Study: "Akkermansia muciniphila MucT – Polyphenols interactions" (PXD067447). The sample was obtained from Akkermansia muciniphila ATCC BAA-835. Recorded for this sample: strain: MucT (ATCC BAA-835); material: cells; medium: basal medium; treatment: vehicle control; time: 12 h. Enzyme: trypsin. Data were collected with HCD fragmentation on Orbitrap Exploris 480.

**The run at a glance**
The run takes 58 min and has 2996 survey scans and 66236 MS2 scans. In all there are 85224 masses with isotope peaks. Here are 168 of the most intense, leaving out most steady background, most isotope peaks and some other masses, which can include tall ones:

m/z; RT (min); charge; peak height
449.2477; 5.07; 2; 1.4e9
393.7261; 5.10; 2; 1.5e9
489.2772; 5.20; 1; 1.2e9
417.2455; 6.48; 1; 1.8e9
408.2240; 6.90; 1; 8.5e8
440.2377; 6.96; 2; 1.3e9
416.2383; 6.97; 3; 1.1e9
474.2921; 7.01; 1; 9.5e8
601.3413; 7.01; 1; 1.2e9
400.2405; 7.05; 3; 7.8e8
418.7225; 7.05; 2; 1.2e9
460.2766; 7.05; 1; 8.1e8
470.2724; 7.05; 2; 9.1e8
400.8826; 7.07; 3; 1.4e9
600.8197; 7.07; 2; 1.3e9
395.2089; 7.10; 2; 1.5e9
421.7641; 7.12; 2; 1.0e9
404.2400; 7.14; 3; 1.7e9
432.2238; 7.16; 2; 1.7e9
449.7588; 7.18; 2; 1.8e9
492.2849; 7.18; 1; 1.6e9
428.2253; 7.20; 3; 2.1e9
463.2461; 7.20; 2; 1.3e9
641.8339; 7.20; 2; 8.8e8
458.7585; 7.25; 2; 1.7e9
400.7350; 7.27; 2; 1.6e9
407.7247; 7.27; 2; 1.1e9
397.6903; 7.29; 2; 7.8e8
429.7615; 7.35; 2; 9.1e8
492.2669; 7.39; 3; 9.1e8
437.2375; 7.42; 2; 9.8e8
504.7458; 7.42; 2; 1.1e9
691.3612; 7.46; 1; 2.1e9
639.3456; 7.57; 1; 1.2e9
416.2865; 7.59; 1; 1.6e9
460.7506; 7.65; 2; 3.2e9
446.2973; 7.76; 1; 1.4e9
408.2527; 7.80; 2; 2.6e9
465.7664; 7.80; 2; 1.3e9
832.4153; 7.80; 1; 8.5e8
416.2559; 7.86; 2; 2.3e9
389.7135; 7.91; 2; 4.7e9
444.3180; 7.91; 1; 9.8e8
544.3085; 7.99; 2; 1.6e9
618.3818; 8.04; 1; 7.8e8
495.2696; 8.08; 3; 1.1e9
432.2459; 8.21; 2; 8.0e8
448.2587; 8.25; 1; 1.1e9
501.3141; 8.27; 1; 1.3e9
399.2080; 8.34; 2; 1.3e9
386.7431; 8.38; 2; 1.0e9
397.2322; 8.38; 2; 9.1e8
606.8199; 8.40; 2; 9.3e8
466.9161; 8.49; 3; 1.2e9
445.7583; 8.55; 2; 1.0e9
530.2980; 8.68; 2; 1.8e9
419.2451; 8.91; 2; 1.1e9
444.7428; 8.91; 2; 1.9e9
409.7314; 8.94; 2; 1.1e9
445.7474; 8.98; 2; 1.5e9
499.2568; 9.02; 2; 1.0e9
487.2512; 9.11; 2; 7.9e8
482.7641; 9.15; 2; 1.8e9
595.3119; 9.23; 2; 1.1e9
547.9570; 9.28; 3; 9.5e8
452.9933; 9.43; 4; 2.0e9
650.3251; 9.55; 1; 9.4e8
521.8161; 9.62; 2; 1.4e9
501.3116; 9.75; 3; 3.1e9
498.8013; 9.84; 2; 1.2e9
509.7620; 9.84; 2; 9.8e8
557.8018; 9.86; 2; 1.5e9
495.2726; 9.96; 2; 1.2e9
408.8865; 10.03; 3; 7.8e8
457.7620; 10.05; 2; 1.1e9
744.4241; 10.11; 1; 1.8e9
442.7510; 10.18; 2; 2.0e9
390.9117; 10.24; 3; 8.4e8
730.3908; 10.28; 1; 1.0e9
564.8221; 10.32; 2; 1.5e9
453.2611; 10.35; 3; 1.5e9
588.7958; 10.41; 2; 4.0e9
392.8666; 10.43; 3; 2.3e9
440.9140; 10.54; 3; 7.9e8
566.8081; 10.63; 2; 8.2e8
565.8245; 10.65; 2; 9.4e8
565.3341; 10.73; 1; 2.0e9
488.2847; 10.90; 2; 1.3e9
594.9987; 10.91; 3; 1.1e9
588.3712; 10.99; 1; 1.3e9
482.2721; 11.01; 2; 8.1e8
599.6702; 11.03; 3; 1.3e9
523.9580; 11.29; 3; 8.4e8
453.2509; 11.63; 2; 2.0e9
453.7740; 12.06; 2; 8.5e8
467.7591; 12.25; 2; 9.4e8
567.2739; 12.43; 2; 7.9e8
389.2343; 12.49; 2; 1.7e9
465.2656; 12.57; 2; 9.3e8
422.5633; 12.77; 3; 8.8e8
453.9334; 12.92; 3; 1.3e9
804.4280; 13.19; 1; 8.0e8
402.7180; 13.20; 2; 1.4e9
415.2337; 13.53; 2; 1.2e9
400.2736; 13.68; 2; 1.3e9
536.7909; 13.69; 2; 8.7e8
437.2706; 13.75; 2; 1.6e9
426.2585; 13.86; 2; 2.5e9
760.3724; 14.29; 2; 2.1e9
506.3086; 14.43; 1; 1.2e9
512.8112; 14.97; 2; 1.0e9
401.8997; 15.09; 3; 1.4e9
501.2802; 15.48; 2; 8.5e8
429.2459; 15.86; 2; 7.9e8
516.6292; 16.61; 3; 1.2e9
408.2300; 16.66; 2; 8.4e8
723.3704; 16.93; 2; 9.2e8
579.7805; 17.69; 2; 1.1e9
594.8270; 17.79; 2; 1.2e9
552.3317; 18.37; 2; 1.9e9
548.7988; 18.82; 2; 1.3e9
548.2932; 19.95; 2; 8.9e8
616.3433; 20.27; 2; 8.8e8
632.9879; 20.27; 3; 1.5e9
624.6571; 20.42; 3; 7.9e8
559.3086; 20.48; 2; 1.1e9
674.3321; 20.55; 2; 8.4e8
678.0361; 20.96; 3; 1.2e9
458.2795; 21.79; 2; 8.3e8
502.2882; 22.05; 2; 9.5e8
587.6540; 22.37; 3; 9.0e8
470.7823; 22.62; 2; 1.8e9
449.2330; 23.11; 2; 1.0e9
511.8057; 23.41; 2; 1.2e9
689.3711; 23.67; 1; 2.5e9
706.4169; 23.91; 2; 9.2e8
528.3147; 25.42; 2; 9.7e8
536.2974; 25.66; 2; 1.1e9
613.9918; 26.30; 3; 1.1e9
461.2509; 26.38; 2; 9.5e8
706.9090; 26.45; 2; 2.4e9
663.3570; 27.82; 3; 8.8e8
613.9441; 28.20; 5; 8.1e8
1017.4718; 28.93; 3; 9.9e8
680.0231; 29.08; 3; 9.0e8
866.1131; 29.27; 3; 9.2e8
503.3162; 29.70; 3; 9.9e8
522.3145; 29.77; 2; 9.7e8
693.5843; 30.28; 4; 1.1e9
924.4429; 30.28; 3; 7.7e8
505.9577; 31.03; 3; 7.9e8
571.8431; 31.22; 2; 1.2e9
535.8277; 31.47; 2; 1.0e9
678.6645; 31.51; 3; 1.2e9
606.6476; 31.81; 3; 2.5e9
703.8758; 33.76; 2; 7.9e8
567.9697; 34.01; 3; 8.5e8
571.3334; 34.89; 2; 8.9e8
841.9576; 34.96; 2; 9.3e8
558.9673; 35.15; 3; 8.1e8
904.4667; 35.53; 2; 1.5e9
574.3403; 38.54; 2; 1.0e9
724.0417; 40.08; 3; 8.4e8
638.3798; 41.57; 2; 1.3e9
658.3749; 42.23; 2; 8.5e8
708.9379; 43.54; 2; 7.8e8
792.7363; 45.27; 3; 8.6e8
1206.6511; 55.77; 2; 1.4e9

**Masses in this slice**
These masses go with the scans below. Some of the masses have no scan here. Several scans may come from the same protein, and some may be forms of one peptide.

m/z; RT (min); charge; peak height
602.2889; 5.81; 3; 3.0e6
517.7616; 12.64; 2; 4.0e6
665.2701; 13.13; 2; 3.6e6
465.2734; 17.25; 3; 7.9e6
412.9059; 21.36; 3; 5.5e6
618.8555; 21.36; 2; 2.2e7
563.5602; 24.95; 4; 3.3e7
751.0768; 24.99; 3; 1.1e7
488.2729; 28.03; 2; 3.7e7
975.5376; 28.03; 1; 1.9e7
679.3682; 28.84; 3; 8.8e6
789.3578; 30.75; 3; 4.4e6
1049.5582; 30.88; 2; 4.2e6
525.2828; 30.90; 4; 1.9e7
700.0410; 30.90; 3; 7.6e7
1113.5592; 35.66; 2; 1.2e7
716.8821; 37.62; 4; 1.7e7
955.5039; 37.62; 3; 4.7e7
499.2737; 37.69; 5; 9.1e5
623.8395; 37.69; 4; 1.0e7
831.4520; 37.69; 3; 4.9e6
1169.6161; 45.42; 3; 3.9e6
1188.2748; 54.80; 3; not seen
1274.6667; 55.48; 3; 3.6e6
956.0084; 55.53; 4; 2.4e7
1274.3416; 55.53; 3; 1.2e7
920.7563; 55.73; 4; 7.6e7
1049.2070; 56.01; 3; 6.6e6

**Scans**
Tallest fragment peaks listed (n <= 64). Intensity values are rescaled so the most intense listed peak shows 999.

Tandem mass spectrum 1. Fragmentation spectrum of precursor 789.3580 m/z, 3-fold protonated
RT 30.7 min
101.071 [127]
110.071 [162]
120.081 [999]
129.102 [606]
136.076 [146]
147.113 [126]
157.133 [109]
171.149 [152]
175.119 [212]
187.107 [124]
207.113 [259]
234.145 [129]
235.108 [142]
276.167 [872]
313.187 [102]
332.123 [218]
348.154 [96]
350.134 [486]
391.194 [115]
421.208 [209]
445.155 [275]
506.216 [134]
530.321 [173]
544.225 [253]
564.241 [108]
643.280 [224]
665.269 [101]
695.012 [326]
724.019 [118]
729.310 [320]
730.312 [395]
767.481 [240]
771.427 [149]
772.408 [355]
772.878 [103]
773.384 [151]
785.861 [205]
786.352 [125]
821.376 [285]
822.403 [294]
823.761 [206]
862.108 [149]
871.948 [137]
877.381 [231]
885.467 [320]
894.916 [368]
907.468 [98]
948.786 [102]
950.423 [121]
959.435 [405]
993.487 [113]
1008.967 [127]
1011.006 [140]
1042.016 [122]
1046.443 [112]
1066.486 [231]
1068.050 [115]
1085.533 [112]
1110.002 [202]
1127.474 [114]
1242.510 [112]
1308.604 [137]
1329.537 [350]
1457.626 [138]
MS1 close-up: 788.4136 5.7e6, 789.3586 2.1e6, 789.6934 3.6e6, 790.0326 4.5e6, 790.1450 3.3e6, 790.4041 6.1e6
Annotated peaks:
175.119  y1
276.167  y2
391.194  y3
506.216  y4
643.280  y5
730.312  y6
877.381  y7
1127.474  y9
564.241  y9++
1242.510  y10
1329.537  y11
665.269  y11++
1457.626  y12
729.310  y12++
785.861  y13++
821.376  y14++
894.916  y15++
959.435  y16++
1008.967  y17++
1066.486  y18++
1110.002  y19++
235.108  b2
350.134  b3
950.423  y16-H2O++
332.123  b3-H2O
1308.604  b12-H2O
207.113  a2
348.154  int EFA
110.071  imm(H)
120.081  imm(F)
136.076  imm(Y)
Likeliest peptide: FSDVEFAIKSDSYFSHDDTR - 0.99

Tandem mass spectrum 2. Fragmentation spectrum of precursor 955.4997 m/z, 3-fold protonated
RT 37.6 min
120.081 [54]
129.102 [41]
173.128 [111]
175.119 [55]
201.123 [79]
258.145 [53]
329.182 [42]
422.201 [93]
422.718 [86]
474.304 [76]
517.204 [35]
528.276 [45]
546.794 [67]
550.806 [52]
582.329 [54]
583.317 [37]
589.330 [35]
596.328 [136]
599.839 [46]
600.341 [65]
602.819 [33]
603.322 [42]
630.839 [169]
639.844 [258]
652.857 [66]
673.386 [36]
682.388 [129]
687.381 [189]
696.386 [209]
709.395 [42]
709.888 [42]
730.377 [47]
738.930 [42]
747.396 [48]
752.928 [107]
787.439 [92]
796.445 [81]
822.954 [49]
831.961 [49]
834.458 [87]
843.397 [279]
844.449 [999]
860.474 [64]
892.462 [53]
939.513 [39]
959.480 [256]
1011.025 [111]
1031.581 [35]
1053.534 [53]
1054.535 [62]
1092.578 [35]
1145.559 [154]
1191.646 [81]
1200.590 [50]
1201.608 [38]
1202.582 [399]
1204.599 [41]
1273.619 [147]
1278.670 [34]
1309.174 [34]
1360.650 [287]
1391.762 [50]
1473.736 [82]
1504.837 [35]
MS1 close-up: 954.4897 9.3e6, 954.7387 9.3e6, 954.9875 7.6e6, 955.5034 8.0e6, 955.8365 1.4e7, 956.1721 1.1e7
Annotated peaks:
175.119  y1
474.304  y4
589.330  y5
747.396  y7
844.449  y8
959.480  y9
1145.559  y10
1202.582  y11
1273.619  y12
1360.650  y13
1473.736  y14
201.123  b2
258.145  b3
329.182  b4
528.276  b6
1092.578  b11
546.794  b11++
1191.646  b12
596.328  b12++
1278.670  b13
639.844  b13++
1391.762  b14
696.386  b14++
1504.837  b15
752.928  b15++
796.445  b16++
831.961  b17++
860.474  b18++
1011.025  b20++
730.377  y7-NH3
630.839  b13-H2O++
687.381  b14-H2O++
787.439  b16-H2O++
822.954  b17-H2O++
173.128  a2
Likeliest peptide: SLGAQAIKHDAVSIISAGWDPGTDSVIR - 0.99

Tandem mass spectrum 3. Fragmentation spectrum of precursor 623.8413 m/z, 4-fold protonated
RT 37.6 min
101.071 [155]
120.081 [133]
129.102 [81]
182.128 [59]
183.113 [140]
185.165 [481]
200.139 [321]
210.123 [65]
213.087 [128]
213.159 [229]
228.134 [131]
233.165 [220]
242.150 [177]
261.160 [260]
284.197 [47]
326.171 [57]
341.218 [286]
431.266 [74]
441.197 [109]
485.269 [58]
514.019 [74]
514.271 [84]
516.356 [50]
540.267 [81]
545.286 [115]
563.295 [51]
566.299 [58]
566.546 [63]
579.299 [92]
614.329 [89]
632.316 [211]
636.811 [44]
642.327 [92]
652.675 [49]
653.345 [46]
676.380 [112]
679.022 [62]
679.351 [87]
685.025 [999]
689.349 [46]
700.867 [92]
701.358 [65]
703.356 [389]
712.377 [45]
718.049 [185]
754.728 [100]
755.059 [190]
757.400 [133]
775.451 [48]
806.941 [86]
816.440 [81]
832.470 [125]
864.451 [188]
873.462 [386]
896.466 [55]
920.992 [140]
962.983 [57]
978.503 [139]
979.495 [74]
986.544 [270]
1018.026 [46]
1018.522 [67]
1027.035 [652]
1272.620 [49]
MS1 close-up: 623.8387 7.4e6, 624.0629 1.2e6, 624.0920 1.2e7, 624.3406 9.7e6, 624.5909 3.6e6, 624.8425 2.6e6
Annotated peaks:
563.295  y4
676.380  y5
775.451  y6
832.470  y7
485.269  y8++
579.299  y10++
1272.620  y11
636.811  y11++
700.867  y12++
757.400  y13++
806.941  y14++
864.451  y15++
920.992  y16++
614.329  y16+++
978.503  y17++
652.675  y17+++
1027.035  y18++
685.025  y18+++
718.049  y19+++
213.159  b2
341.218  b3
129.102  y1-H2O
545.286  y4-H2O
1018.026  y18-H2O++
1018.522  y18-NH3++
185.165  a2
200.139  int QV-CO
213.087  int PD
228.134  int QV
242.150  int LQ
326.171  int PDI
441.197  int PDID
540.267  int PDIDV
101.071  imm(Q)
Likeliest peptide: VLQVPDIDVLKDMGHGVLMERK - 0.99
Likely co-fragmented peptide: FLLGLASPAAMR, 2+, precursor 623.86. Ions: b2 261.160, b4 431.266, y6 632.316, y7 703.356, y8 816.440, y9 873.462, y10 986.544

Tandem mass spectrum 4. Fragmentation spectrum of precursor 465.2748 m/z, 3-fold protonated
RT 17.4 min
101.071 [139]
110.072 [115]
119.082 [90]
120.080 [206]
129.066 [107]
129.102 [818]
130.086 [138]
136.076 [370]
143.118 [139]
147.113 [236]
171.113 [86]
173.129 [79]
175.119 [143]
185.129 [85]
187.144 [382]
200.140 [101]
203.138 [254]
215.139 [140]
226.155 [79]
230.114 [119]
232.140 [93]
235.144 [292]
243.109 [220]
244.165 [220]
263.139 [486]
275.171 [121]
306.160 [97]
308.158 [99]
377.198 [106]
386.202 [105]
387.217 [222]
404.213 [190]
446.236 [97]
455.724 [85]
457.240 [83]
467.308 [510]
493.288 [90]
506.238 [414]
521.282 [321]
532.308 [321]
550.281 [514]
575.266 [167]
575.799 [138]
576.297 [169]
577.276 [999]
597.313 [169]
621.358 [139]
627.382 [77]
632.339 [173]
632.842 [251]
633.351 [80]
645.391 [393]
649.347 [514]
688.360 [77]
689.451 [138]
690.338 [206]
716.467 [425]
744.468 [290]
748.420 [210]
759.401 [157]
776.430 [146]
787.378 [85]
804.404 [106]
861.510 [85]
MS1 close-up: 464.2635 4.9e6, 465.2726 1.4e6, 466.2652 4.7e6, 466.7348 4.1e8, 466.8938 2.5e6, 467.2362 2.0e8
Annotated peaks:
147.113  y1
275.171  y3
404.213  y4
532.308  y5
645.391  y6
744.468  y7
387.217  b3
550.281  b4
649.347  b5
748.420  b6
861.510  b7
129.102  y1-H2O
130.086  y1-NH3
200.140  y2-H2O
386.202  y4-H2O
627.382  y6-H2O
621.358  a5
136.076  imm(Y)
Likeliest peptide: RMVYVVLKEGAK picked at isotope +1 - 0.99

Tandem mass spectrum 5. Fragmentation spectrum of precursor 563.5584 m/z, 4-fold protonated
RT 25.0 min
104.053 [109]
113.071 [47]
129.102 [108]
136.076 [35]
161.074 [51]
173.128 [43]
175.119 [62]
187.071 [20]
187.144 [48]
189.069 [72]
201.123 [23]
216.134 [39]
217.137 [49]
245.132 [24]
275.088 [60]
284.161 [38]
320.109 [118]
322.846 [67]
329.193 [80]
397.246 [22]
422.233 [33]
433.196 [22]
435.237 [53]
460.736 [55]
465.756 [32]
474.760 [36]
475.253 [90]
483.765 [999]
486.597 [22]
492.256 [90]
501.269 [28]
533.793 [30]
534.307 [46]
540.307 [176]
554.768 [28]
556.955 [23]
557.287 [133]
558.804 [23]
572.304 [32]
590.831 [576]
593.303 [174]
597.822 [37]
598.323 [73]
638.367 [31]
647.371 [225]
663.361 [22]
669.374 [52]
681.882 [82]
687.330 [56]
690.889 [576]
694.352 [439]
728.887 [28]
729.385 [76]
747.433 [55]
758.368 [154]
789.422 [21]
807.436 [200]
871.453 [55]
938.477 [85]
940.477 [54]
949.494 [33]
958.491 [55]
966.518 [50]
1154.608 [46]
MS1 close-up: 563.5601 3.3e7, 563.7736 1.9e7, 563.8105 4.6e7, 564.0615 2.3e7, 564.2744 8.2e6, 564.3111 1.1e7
Annotated peaks:
175.119  y1
435.237  y8++
966.518  y9
483.765  y9++
322.846  y9+++
540.307  y10++
590.831  y11++
647.371  y12++
690.889  y13++
747.433  y14++
216.134  b2
501.269  b5
572.304  b6
687.330  b7
758.368  b8
871.453  b9
958.491  b10
949.494  y9-NH3
474.760  y9-H2O++
475.253  y9-NH3++
638.367  y12-H2O++
681.882  y13-H2O++
940.477  b10-H2O
1154.608  b12-H2O
173.128  int LS-CO
187.071  int EG
201.123  int LS
Likeliest peptide: SKEGVADALSLTIPTGSGVHRR - 0.99
Likely co-fragmented peptide: GMMLTTYPGR, 2+, precursor 563.77. Ions: b2 189.069, b3 320.109, y3 329.193, b4 433.196, y4 492.256, y5 593.303, y6 694.352, y7 807.436, y8 938.477

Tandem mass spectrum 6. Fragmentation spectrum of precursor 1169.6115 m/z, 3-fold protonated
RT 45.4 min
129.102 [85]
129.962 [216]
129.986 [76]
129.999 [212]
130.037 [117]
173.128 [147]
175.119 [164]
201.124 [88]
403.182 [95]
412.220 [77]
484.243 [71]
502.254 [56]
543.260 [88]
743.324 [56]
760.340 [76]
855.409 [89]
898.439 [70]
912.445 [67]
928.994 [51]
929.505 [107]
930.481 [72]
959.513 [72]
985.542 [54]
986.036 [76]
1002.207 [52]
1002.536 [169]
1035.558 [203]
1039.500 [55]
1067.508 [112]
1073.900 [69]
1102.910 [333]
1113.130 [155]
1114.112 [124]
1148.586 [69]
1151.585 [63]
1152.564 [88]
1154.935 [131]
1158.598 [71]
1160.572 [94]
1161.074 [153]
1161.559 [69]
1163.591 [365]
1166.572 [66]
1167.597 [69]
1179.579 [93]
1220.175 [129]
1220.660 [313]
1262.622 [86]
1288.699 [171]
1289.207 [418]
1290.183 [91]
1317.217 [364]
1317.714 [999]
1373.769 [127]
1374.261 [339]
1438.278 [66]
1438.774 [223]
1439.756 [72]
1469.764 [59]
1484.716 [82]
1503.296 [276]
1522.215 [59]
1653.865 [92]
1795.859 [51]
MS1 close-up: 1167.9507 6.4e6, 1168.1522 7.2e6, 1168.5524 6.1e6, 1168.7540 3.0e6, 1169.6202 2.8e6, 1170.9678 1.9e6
Annotated peaks: nothing assigned
Likeliest peptide: unassigned

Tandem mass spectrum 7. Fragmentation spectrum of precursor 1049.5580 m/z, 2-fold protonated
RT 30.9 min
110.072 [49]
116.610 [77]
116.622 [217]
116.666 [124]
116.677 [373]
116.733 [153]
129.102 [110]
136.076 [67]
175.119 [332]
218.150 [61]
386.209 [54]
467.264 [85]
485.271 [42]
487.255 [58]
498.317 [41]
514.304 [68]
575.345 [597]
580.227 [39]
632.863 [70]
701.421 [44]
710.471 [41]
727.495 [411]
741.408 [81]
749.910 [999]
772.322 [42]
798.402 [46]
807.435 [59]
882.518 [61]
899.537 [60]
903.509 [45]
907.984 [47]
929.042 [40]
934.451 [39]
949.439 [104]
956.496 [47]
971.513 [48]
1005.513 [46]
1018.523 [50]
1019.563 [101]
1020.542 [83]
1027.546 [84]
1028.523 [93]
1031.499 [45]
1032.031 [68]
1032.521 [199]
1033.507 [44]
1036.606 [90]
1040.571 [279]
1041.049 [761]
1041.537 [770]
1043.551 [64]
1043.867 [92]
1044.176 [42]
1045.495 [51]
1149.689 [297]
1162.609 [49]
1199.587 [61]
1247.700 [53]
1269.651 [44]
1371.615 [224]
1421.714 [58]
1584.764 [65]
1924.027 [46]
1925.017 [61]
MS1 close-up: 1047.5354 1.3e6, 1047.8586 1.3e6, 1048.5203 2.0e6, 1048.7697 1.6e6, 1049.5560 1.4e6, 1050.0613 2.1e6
Annotated peaks:
175.119  y1
727.495  y6
899.537  y8
1036.606  y9
1149.689  y10
575.345  y10++
632.863  y11++
749.910  y13++
807.435  y14++
386.209  b4
485.271  b5
949.439  b9
1199.587  b11
1371.615  b13
1924.027  b18
498.317  y4-NH3
710.471  y6-NH3
882.518  y8-NH3
1019.563  y9-NH3
1247.700  y11-NH3
741.408  y13-NH3++
798.402  y14-H2O++
467.264  b5-H2O
1045.495  b10-NH3
1040.571  prec-H2O++
1041.049  prec-NH3++
110.072  imm(H)
1925.017  b18 13C
Likeliest peptide: GINTVDSFDIHGDIVALRR - 0.99

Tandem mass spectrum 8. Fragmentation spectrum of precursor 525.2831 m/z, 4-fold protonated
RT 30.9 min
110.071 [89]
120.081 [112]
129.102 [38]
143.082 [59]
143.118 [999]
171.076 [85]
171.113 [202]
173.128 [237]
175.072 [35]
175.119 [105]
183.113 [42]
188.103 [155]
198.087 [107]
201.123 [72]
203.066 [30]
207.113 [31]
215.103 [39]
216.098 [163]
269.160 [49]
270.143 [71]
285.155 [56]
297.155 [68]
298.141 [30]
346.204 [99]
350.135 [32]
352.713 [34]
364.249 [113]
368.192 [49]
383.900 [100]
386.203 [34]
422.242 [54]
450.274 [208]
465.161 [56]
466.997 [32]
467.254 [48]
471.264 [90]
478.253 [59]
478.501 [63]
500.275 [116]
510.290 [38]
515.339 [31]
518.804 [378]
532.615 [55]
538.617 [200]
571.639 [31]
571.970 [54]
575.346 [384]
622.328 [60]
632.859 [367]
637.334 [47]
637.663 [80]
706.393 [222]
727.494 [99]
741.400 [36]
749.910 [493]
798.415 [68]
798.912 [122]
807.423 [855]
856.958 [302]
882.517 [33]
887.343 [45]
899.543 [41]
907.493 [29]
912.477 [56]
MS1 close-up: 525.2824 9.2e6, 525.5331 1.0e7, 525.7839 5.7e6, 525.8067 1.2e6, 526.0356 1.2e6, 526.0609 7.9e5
Same neutral mass as scan 7, at another charge and at about the same time. Recurring here: scan 7's b4, y1, y6, y8, y10++, y11++, y13++ and y14++.
Annotated peaks:
175.119  y1
515.339  y4
727.494  y6
364.249  y6++
899.543  y8
450.274  y8++
518.804  y9++
346.204  y9+++
575.346  y10++
383.900  y10+++
632.859  y11++
422.242  y11+++
706.393  y12++
471.264  y12+++
749.910  y13++
500.275  y13+++
807.423  y14++
538.617  y14+++
856.958  y15++
571.639  y15+++
171.113  b2
285.155  b3
386.203  b4
882.517  y8-NH3
510.290  y9-NH3++
741.400  y13-NH3++
798.415  y14-H2O++
798.912  y14-NH3++
368.192  b4-H2O
143.118  a2
173.128  int TV-CO
175.072  int DS-CO
183.113  int TV-H2O
188.103  int NT-CO
198.087  int NT-H2O
201.123  int TV
203.066  int DS
215.103  int VD
216.098  int NT
350.135  int DSF
465.161  int DSFD
110.071  imm(H)
120.081  imm(F)
571.970  y15+++ 13C
Likeliest peptide: GINTVDSFDIHGDIVALRR - 0.99

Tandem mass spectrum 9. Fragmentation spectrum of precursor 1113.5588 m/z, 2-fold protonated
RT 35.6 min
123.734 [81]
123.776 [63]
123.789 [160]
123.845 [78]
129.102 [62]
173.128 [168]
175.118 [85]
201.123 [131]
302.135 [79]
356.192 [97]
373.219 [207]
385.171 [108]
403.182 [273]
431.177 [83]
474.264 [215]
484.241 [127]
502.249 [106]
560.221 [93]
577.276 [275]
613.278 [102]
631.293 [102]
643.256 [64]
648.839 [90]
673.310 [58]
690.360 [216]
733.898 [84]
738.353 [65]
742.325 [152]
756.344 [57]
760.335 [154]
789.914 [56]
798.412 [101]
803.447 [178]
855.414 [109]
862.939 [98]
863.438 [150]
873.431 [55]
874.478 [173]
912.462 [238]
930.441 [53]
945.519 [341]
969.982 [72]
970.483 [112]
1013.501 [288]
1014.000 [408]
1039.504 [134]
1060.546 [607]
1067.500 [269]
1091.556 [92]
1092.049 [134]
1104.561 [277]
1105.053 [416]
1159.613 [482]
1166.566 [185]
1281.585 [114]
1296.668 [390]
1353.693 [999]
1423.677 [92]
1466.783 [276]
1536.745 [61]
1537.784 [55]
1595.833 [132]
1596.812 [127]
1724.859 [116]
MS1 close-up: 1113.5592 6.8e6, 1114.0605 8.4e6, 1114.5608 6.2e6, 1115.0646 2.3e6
Annotated peaks:
175.118  y1
373.219  y3
474.264  y4
577.276  y5
690.360  y6
803.447  y7
874.478  y8
945.519  y9
1060.546  y10
1159.613  y11
1296.668  y12
648.839  y12++
1353.693  y13
1466.783  y14
733.898  y14++
1595.833  y15
798.412  y15++
1724.859  y16
862.939  y16++
912.462  y17++
969.982  y18++
1013.501  y19++
201.123  b2
403.182  b4
502.249  b5
631.293  b6
760.335  b7
930.441  b9
1067.500  b10
1166.566  b11
1281.585  b12
1423.677  b14
1536.745  b15
356.192  y3-NH3
385.171  b4-H2O
484.241  b5-H2O
613.278  b6-H2O
742.325  b7-H2O
855.414  b8-H2O
173.128  a2
1039.504  a10
1104.561  prec-H2O++
1105.053  prec-NH3++
302.135  int VSD
431.177  int SDVE
863.438  y16++ 13C
970.483  y18++ 13C
1014.000  y19++ 13C
Likeliest peptide: TVSDVEELGHVDAALLCTPTR - 0.99

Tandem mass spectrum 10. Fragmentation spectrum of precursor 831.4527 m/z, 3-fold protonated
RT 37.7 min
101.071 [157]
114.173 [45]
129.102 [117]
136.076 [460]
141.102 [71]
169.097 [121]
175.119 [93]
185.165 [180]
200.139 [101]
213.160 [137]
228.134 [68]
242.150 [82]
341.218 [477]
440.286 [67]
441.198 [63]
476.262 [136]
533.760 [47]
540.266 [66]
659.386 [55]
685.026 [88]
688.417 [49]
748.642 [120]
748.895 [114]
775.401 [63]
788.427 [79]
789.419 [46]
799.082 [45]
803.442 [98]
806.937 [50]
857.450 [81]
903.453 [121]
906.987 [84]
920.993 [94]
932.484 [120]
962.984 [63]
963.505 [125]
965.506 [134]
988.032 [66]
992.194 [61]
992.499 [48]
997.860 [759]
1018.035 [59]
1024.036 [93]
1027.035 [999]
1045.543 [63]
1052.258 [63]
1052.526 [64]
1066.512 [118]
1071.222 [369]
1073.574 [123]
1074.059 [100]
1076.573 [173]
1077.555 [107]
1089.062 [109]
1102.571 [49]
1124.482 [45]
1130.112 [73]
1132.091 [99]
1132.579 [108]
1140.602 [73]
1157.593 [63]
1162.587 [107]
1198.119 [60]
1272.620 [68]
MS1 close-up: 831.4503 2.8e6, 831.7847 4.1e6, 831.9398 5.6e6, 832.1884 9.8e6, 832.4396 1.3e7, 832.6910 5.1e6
Same neutral mass as scan 3, in a different charge state and at about the same time. The peaks in common include that scan's b2, b3, y11, y14++, y16++ and y18++.
Annotated peaks:
1157.593  y10
1272.620  y11
806.937  y14++
920.993  y16++
1027.035  y18++
1076.573  y19++
1140.602  y20++
213.160  b2
341.218  b3
440.286  b4
129.102  y1-H2O
476.262  y8-H2O++
748.895  y13-NH3++
1018.035  y18-H2O++
1132.091  y20-NH3++
185.165  a2
441.198  int PDID
540.266  int PDIDV
101.071  imm(Q)
Likeliest peptide: VLQVPDIDVLKDMGHGVLMERK - 0.90
Likely co-fragmented peptide: IGYPVMVRPSFVLGGRGMEVIYDEENLKR, 4+, precursor 831.94. Ions: y1 175.119, y5 659.386, y6 788.427, y7 903.453, y8 1066.512

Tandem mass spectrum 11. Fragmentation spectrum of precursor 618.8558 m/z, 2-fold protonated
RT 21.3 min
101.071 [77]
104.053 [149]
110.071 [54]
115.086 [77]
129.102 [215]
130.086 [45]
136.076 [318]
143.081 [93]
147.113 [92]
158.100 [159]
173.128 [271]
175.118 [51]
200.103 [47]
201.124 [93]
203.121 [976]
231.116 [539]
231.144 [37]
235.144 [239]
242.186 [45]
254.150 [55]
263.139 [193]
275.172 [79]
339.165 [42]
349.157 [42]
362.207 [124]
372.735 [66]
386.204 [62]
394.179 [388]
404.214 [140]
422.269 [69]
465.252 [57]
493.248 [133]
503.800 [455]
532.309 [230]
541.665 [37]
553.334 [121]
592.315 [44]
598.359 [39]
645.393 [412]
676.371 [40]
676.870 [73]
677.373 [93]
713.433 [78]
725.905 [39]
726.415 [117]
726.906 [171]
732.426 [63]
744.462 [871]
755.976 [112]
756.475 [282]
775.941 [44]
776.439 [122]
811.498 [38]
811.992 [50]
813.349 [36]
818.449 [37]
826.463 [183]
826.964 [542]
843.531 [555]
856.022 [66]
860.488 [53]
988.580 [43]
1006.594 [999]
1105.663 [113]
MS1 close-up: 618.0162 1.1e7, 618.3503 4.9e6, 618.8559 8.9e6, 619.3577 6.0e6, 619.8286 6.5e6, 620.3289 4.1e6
Annotated peaks:
147.113  y1
275.172  y3
404.214  y4
532.309  y5
645.393  y6
744.462  y7
372.735  y7++
843.531  y8
422.269  y8++
1006.594  y9
503.800  y9++
1105.663  y10
553.334  y10++
231.116  b2
394.179  b3
493.248  b4
592.315  b5
129.102  y1-H2O
130.086  y1-NH3
201.124  y2-NH3
386.204  y4-H2O
988.580  y9-H2O
203.121  a2
465.252  a4
235.144  int VY-CO
242.186  int LK
263.139  int VY
362.207  int VYV
104.053  imm(M)
136.076  imm(Y)
Likeliest peptide: MVYVVLKEGAK - 0.99

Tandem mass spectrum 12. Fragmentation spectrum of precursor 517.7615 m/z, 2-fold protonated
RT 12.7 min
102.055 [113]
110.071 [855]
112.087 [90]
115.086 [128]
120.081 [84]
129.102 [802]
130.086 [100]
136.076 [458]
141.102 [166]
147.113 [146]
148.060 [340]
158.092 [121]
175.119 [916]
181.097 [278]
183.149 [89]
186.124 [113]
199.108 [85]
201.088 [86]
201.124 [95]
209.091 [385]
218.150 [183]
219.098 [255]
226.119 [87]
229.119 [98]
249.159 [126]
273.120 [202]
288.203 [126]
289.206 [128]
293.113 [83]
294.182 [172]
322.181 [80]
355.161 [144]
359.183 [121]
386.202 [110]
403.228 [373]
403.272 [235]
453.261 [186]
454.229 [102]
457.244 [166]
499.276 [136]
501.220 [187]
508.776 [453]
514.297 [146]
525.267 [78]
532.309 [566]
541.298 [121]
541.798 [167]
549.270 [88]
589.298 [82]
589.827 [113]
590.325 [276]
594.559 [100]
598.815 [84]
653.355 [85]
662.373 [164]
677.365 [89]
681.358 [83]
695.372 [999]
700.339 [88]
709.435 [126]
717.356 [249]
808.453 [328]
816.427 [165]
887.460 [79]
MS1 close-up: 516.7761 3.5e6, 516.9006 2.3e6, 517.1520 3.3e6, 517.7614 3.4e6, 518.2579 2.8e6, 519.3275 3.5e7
Annotated peaks:
148.060  y1
219.098  y2
589.298  b5
717.356  b6
359.183  b6++
816.427  b7
887.460  b8
201.088  y2-H2O
102.055  imm(E)
136.076  imm(Y)
Likeliest peptide: YKAPEQVAE - 0.90

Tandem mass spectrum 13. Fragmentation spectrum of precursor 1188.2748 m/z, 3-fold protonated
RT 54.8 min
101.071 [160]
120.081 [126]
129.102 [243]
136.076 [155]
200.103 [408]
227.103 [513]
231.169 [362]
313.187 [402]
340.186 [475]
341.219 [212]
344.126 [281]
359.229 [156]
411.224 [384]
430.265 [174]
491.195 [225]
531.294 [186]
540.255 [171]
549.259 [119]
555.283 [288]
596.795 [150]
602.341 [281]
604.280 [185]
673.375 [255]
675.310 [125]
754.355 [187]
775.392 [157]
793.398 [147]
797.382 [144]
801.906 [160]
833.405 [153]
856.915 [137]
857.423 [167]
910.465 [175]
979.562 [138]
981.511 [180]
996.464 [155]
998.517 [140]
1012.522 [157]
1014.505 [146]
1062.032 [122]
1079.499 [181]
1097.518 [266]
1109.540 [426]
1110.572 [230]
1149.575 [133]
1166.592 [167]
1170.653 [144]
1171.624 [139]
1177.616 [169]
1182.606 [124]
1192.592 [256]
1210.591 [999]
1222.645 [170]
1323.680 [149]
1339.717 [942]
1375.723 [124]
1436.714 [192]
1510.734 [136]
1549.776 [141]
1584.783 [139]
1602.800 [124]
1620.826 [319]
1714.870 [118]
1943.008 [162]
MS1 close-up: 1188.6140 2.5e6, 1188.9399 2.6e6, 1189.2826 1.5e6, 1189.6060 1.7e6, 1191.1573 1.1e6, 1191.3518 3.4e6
Annotated peaks:
231.169  y2
359.229  y3
430.265  y4
1339.717  y12
1714.870  y15
1943.008  y17
531.294  b5
602.341  b6
673.375  b7
833.405  b9
996.464  b10
1097.518  b11
549.259  b11++
1210.591  b12
1436.714  b14
1549.776  b15
775.392  b15++
1620.826  b16
1510.734  b28++
1602.800  b30++
341.219  y3-H2O
998.517  y18-H2O++
1079.499  b11-H2O
540.255  b11-H2O++
1192.592  b12-H2O
596.795  b12-H2O++
801.906  b16-H2O++
1182.606  prec-NH3+++
200.103  int AQ
227.103  int PE
313.187  int IAQ
340.186  int LPE
344.126  int PMD
411.224  int PEIA
491.195  int PMDF
604.280  int PMDFL
101.071  imm(Q)
120.081  imm(F)
136.076  imm(Y)
Likeliest peptide: ASMKLAAGCYTLPEIAPMDFLPGDREELIAQLV - 0.99

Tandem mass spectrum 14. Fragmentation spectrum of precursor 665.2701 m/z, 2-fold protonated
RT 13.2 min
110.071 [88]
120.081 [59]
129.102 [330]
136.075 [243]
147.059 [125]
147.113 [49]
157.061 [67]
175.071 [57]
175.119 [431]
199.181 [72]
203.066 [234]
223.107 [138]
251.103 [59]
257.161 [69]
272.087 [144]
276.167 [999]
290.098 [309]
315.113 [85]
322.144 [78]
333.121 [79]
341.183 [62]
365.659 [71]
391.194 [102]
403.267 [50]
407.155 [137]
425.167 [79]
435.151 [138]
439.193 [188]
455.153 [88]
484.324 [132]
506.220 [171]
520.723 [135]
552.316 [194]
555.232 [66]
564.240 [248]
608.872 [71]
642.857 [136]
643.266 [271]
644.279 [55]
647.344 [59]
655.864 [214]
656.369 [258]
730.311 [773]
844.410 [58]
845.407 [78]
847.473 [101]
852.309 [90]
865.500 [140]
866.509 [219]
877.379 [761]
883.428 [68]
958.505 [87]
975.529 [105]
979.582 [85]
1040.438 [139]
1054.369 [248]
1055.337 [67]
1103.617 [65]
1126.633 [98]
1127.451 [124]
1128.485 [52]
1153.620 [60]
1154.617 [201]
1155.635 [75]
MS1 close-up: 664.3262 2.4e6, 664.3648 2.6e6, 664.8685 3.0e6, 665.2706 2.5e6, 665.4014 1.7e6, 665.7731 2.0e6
Against scan 1, the neutral mass is about 1036.53 Da lighter. The peaks in common include scan 1's y1, y2, y3, y4, y6, y7 and y9++.
Annotated peaks:
175.119  y1
276.167  y2
391.194  y3
506.220  y4
322.144  y5++
730.311  y6
365.659  y6++
877.379  y7
439.193  y7++
1040.438  y8
520.723  y8++
564.240  y9++
203.066  b2
290.098  b3
1054.369  b9
555.232  y9-H2O++
272.087  b3-H2O
435.151  b4-H2O
175.071  a2
223.107  int SY-CO
251.103  int SY
455.153  int SHDD
110.071  imm(H)
120.081  imm(F)
136.075  imm(Y)
Likeliest peptide: SDSYFSHDDTR - 0.99

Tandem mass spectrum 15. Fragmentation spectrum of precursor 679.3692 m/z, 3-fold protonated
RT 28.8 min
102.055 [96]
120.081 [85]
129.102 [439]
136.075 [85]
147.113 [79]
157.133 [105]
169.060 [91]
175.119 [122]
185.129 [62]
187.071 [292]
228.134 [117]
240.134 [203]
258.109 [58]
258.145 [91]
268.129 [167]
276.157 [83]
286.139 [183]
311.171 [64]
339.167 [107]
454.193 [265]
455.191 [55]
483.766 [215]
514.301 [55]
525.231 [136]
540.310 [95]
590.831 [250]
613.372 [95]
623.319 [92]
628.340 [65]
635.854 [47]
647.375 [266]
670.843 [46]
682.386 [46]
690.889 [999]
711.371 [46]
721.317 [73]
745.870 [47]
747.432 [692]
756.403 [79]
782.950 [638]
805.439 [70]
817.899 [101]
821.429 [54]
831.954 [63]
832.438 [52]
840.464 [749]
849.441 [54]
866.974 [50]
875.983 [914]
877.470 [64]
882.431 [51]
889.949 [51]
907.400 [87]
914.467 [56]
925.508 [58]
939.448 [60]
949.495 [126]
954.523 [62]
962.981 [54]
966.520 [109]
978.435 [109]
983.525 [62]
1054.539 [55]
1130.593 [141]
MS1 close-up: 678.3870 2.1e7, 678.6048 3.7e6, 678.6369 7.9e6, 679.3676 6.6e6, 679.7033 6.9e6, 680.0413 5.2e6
Compared with scan 5, the neutral mass is about 215.12 Da lighter. The peaks in common include that scan's y1, y9, y9++, y10++, y11++, y12++, y13++ and y14++.
Annotated peaks:
175.119  y1
966.520  y9
483.766  y9++
540.310  y10++
590.831  y11++
647.375  y12++
690.889  y13++
747.432  y14++
782.950  y15++
840.464  y16++
875.983  y17++
925.508  y18++
187.071  b2
286.139  b3
949.495  y9-NH3
831.954  y16-NH3++
866.974  y17-H2O++
169.060  b2-H2O
268.129  b3-H2O
339.167  b4-H2O
454.193  b5-H2O
525.231  b6-H2O
102.055  a1
258.145  a3
157.133  int AL-CO
185.129  int AL
228.134  int GVA
258.109  int ADA
Likeliest peptide: EGVADALSLTIPTGSGVHRR - 0.99

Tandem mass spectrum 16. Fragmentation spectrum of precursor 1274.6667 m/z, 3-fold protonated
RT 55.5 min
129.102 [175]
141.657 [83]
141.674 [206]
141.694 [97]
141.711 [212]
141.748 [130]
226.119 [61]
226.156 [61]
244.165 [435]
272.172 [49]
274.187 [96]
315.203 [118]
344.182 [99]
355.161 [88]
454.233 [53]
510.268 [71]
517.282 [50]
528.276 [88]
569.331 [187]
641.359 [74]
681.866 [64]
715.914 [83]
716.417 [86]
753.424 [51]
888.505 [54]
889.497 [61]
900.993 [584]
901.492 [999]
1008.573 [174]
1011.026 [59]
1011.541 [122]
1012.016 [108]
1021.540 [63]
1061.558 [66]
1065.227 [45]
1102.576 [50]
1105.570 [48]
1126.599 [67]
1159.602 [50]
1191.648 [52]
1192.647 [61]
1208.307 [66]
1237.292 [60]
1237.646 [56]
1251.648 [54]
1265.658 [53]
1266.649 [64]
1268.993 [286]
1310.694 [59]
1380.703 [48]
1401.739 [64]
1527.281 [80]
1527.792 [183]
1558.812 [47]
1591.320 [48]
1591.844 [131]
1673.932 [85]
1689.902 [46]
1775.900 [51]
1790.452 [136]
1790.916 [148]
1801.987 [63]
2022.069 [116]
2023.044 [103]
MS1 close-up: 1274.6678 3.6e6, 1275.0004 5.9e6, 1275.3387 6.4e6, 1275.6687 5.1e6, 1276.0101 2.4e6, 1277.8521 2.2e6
Annotated peaks: nothing assigned
Likeliest peptide: no reliable match

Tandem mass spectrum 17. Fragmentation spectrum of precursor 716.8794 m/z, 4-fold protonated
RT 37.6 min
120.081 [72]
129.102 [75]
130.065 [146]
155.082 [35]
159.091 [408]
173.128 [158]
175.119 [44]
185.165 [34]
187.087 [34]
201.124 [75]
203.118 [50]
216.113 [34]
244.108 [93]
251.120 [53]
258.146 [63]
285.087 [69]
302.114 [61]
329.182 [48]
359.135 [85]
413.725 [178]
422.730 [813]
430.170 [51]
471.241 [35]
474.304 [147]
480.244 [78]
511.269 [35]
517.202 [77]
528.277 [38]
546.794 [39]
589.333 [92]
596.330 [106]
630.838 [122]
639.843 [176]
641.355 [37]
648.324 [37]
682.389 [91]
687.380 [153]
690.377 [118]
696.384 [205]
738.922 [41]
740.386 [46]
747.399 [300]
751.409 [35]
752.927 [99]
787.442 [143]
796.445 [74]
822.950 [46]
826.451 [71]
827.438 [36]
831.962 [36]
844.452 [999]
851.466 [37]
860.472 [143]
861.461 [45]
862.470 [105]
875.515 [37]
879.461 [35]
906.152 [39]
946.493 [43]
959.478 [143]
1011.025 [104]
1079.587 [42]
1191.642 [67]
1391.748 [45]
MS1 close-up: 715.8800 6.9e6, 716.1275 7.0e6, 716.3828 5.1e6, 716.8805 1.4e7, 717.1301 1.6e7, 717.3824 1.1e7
Same neutral mass as scan 2, in a different charge state and at about the same time. The peaks in common include that scan's b18++, b20++, y1, y4, y5, y7, y8 and y9.
Annotated peaks:
175.119  y1
474.304  y4
589.333  y5
690.377  y6
747.399  y7
844.452  y8
422.730  y8++
959.478  y9
480.244  y9++
201.124  b2
258.146  b3
329.182  b4
528.277  b6
641.355  b7
546.794  b11++
1191.642  b12
596.330  b12++
639.843  b13++
696.384  b14++
752.927  b15++
796.445  b16++
831.962  b17++
860.472  b18++
1011.025  b20++
413.725  y8-H2O++
471.241  y9-H2O++
630.838  b13-H2O++
687.380  b14-H2O++
787.442  b16-H2O++
822.950  b17-H2O++
851.466  b18-H2O++
173.128  a2
155.082  int PG
216.113  int GW-CO
244.108  int GW
302.114  int WD
359.135  int GWD
430.170  int AGWD
159.091  imm(W)
Likeliest peptide: SLGAQAIKHDAVSIISAGWDPGTDSVIR - 0.99

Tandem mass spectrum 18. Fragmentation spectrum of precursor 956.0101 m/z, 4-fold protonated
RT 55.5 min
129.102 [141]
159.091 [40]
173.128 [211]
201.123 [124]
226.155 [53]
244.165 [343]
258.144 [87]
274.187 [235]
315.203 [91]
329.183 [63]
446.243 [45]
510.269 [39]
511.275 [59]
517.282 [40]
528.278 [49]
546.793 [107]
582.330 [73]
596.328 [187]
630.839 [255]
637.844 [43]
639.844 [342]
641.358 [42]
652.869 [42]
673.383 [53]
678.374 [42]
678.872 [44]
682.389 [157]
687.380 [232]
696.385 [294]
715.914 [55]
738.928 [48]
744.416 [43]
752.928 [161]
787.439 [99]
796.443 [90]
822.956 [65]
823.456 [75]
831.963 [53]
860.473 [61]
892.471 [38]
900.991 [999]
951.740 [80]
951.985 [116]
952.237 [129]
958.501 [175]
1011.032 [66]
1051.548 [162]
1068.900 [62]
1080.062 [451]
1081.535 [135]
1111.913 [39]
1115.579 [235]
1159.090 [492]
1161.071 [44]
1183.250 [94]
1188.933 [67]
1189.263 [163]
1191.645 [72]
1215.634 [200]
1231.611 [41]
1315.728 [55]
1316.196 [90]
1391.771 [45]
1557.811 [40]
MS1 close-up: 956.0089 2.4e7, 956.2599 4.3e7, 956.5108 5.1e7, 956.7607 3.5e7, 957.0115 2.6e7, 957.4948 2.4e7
Against scan 17, this peptide measures about 956.52 Da heavier. The peaks in common include that scan's b12++, b13++, b14++, b15++, b16++, b17++, b18++ and b20++. Shifted by that mass, divided by the ion's charge: that scan's y8++ to 900.991 (y17++ here), y9++ to 958.501 (y18++ here).
Annotated peaks:
244.165  y2
315.203  y3
446.243  y4
517.282  y5
715.914  y13++
900.991  y17++
958.501  y18++
1051.548  y19++
1080.062  y20++
1115.579  y21++
1159.090  y22++
1215.634  y23++
201.123  b2
258.144  b3
329.183  b4
528.278  b6
641.358  b7
511.275  b10++
546.793  b11++
1191.645  b12
596.328  b12++
639.844  b13++
1391.771  b14
696.385  b14++
752.928  b15++
796.443  b16++
831.963  b17++
860.473  b18++
1011.032  b20++
129.102  y1-H2O
226.155  y2-H2O
892.471  y17-NH3++
510.269  b6-H2O
630.839  b13-H2O++
687.380  b14-H2O++
744.416  b15-NH3++
787.439  b16-H2O++
822.956  b17-H2O++
823.456  b17-NH3++
173.128  a2
159.091  imm(W)
Likeliest peptide: SLGAQAIKHDAVSIISAGWDPGTDSVIRTLMLAMAPK - 0.99

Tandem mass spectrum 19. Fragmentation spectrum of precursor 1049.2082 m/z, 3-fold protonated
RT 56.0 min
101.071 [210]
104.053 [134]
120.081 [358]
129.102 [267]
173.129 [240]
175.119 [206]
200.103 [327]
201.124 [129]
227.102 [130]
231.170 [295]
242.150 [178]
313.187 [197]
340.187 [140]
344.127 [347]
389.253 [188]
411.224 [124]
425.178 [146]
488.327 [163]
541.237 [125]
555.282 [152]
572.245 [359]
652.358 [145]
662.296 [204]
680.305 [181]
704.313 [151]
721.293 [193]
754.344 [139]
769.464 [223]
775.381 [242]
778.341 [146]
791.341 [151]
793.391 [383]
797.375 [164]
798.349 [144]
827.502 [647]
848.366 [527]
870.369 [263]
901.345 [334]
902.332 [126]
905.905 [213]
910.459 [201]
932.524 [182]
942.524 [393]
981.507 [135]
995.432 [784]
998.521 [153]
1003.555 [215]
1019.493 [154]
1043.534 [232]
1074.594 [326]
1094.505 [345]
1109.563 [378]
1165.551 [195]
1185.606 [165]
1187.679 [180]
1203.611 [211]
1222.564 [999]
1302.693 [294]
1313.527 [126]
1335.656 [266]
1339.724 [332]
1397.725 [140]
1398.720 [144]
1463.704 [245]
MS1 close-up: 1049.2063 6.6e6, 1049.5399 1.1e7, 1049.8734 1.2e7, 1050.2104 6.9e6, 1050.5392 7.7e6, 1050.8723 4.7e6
Relative to scan 13, this peptide measures about 417.20 Da lighter. Shared peaks include that scan's y2 and y12. Shifted by that mass: that scan's b11 to 680.305 (b7 here), b12 to 793.391 (b8 here), b14 to 1019.493 (b10 here), b16 to 1203.611 (b12 here).
Annotated peaks:
231.170  y2
1339.724  y12
313.187  b4
680.305  b7
793.391  b8
1019.493  b10
1203.611  b12
998.521  y18-H2O++
662.296  b7-H2O
775.381  b8-H2O
1185.606  b12-H2O
1043.534  prec-NH3+++
200.103  int AAG
340.187  int LPE
344.127  int PMD
411.224  int PEIA
101.071  imm(Q)
104.053  imm(M)
120.081  imm(F)
Likeliest peptide: LAAGCYTLPEIAPMDFLPGDREELIAQLV - 0.90

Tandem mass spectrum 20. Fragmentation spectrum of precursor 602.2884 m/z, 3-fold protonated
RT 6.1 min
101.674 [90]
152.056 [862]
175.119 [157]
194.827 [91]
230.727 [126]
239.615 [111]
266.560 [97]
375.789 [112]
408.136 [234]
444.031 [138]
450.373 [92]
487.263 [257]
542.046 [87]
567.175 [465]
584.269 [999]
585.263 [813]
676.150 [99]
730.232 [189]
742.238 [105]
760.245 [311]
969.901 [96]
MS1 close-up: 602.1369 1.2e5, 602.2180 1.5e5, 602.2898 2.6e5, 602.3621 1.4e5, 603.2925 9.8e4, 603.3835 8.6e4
Annotated peaks: nothing assigned
Likeliest peptide: unknown

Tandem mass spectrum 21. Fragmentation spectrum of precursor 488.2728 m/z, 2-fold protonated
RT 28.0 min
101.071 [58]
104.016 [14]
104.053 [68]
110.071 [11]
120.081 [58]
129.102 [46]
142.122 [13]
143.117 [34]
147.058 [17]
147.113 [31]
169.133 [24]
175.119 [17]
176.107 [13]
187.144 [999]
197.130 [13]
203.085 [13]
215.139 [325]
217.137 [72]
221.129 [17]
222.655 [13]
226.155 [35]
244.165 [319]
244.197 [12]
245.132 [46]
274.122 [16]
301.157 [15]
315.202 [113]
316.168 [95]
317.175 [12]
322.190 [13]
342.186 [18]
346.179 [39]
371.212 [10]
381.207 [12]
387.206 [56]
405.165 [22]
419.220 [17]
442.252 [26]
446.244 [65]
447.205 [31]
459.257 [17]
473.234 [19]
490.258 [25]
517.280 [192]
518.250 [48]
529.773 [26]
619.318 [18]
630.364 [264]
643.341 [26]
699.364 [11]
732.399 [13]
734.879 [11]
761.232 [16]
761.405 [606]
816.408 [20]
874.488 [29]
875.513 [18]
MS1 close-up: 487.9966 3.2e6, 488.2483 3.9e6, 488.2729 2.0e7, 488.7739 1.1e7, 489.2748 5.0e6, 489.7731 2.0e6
Compared with scan 18, the neutral mass is about 2845.48 Da lighter. Shared peaks include that scan's y2, y3, y4 and y5.
Annotated peaks:
147.113  y1
244.165  y2
315.202  y3
446.244  y4
517.280  y5
630.364  y6
761.405  y7
381.207  y7++
874.488  y8
215.139  b2
346.179  b3
129.102  y1-H2O
226.155  y2-H2O
197.130  b2-H2O
187.144  a2
203.085  int AM
217.137  int LM-CO
245.132  int LM
274.122  int AMA
316.168  int MLA
387.206  int LAMA
104.053  imm(M)
Likeliest peptide: TLMLAMAPK - 0.99

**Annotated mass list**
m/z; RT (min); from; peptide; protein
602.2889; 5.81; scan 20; no label; -
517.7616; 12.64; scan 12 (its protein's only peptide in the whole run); YKAPEQVAE; Sulfatase (B2UNV9) (rests on one peptide)
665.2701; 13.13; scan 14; SDSYFSHDDTR; Meso-diaminopimelate D-dehydrogenase (B2UPE1)
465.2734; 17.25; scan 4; RMVYVVLKEGAK picked at isotope +1; Meso-diaminopimelate D-dehydrogenase (B2UPE1)
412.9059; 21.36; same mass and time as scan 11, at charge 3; MVYVVLKEGAK; Meso-diaminopimelate D-dehydrogenase (B2UPE1)
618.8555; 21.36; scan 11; MVYVVLKEGAK; Meso-diaminopimelate D-dehydrogenase (B2UPE1)
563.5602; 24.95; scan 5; SKEGVADALSLTIPTGSGVHRR; Meso-diaminopimelate D-dehydrogenase (B2UPE1)
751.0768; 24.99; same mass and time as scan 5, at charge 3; SKEGVADALSLTIPTGSGVHRR; Meso-diaminopimelate D-dehydrogenase (B2UPE1)
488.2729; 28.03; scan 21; TLMLAMAPK; Meso-diaminopimelate D-dehydrogenase (B2UPE1)
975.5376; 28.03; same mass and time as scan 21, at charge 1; TLMLAMAPK; Meso-diaminopimelate D-dehydrogenase (B2UPE1)
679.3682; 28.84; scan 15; EGVADALSLTIPTGSGVHRR; Meso-diaminopimelate D-dehydrogenase (B2UPE1)
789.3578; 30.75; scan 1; FSDVEFAIKSDSYFSHDDTR; Meso-diaminopimelate D-dehydrogenase (B2UPE1)
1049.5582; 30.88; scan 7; GINTVDSFDIHGDIVALRR; Meso-diaminopimelate D-dehydrogenase (B2UPE1)
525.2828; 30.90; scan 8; GINTVDSFDIHGDIVALRR; Meso-diaminopimelate D-dehydrogenase (B2UPE1)
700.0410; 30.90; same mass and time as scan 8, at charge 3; GINTVDSFDIHGDIVALRR; Meso-diaminopimelate D-dehydrogenase (B2UPE1)
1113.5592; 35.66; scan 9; TVSDVEELGHVDAALLCTPTR; Meso-diaminopimelate D-dehydrogenase (B2UPE1)
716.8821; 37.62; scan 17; SLGAQAIKHDAVSIISAGWDPGTDSVIR; Meso-diaminopimelate D-dehydrogenase (B2UPE1)
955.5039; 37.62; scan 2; SLGAQAIKHDAVSIISAGWDPGTDSVIR; Meso-diaminopimelate D-dehydrogenase (B2UPE1)
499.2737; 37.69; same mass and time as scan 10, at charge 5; VLQVPDIDVLKDMGHGVLMERK; Meso-diaminopimelate D-dehydrogenase (B2UPE1)
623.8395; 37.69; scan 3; VLQVPDIDVLKDMGHGVLMERK; Meso-diaminopimelate D-dehydrogenase (B2UPE1)
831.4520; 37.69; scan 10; VLQVPDIDVLKDMGHGVLMERK; Meso-diaminopimelate D-dehydrogenase (B2UPE1)
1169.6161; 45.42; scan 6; no label; -
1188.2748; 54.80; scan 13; ASMKLAAGCYTLPEIAPMDFLPGDREELIAQLV; Meso-diaminopimelate D-dehydrogenase (B2UPE1)
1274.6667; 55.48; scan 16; no label; -
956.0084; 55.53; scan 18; SLGAQAIKHDAVSIISAGWDPGTDSVIRTLMLAMAPK; Meso-diaminopimelate D-dehydrogenase (B2UPE1)
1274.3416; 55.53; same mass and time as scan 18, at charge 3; SLGAQAIKHDAVSIISAGWDPGTDSVIRTLMLAMAPK; Meso-diaminopimelate D-dehydrogenase (B2UPE1)
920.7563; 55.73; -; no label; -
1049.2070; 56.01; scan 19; LAAGCYTLPEIAPMDFLPGDREELIAQLV; Meso-diaminopimelate D-dehydrogenase (B2UPE1)

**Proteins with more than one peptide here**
- Scans 1, 2, 3, 4, 5, 7, 8, 9, 10, 11, 13, 14, 15, 17, 18, 19 and 21: 14 peptides of Meso-diaminopimelate D-dehydrogenase (Amuc_0581, B2UPE1). These scans cover residues 45-65, 78-133, 154-228 and 261-293 of its 293 residues.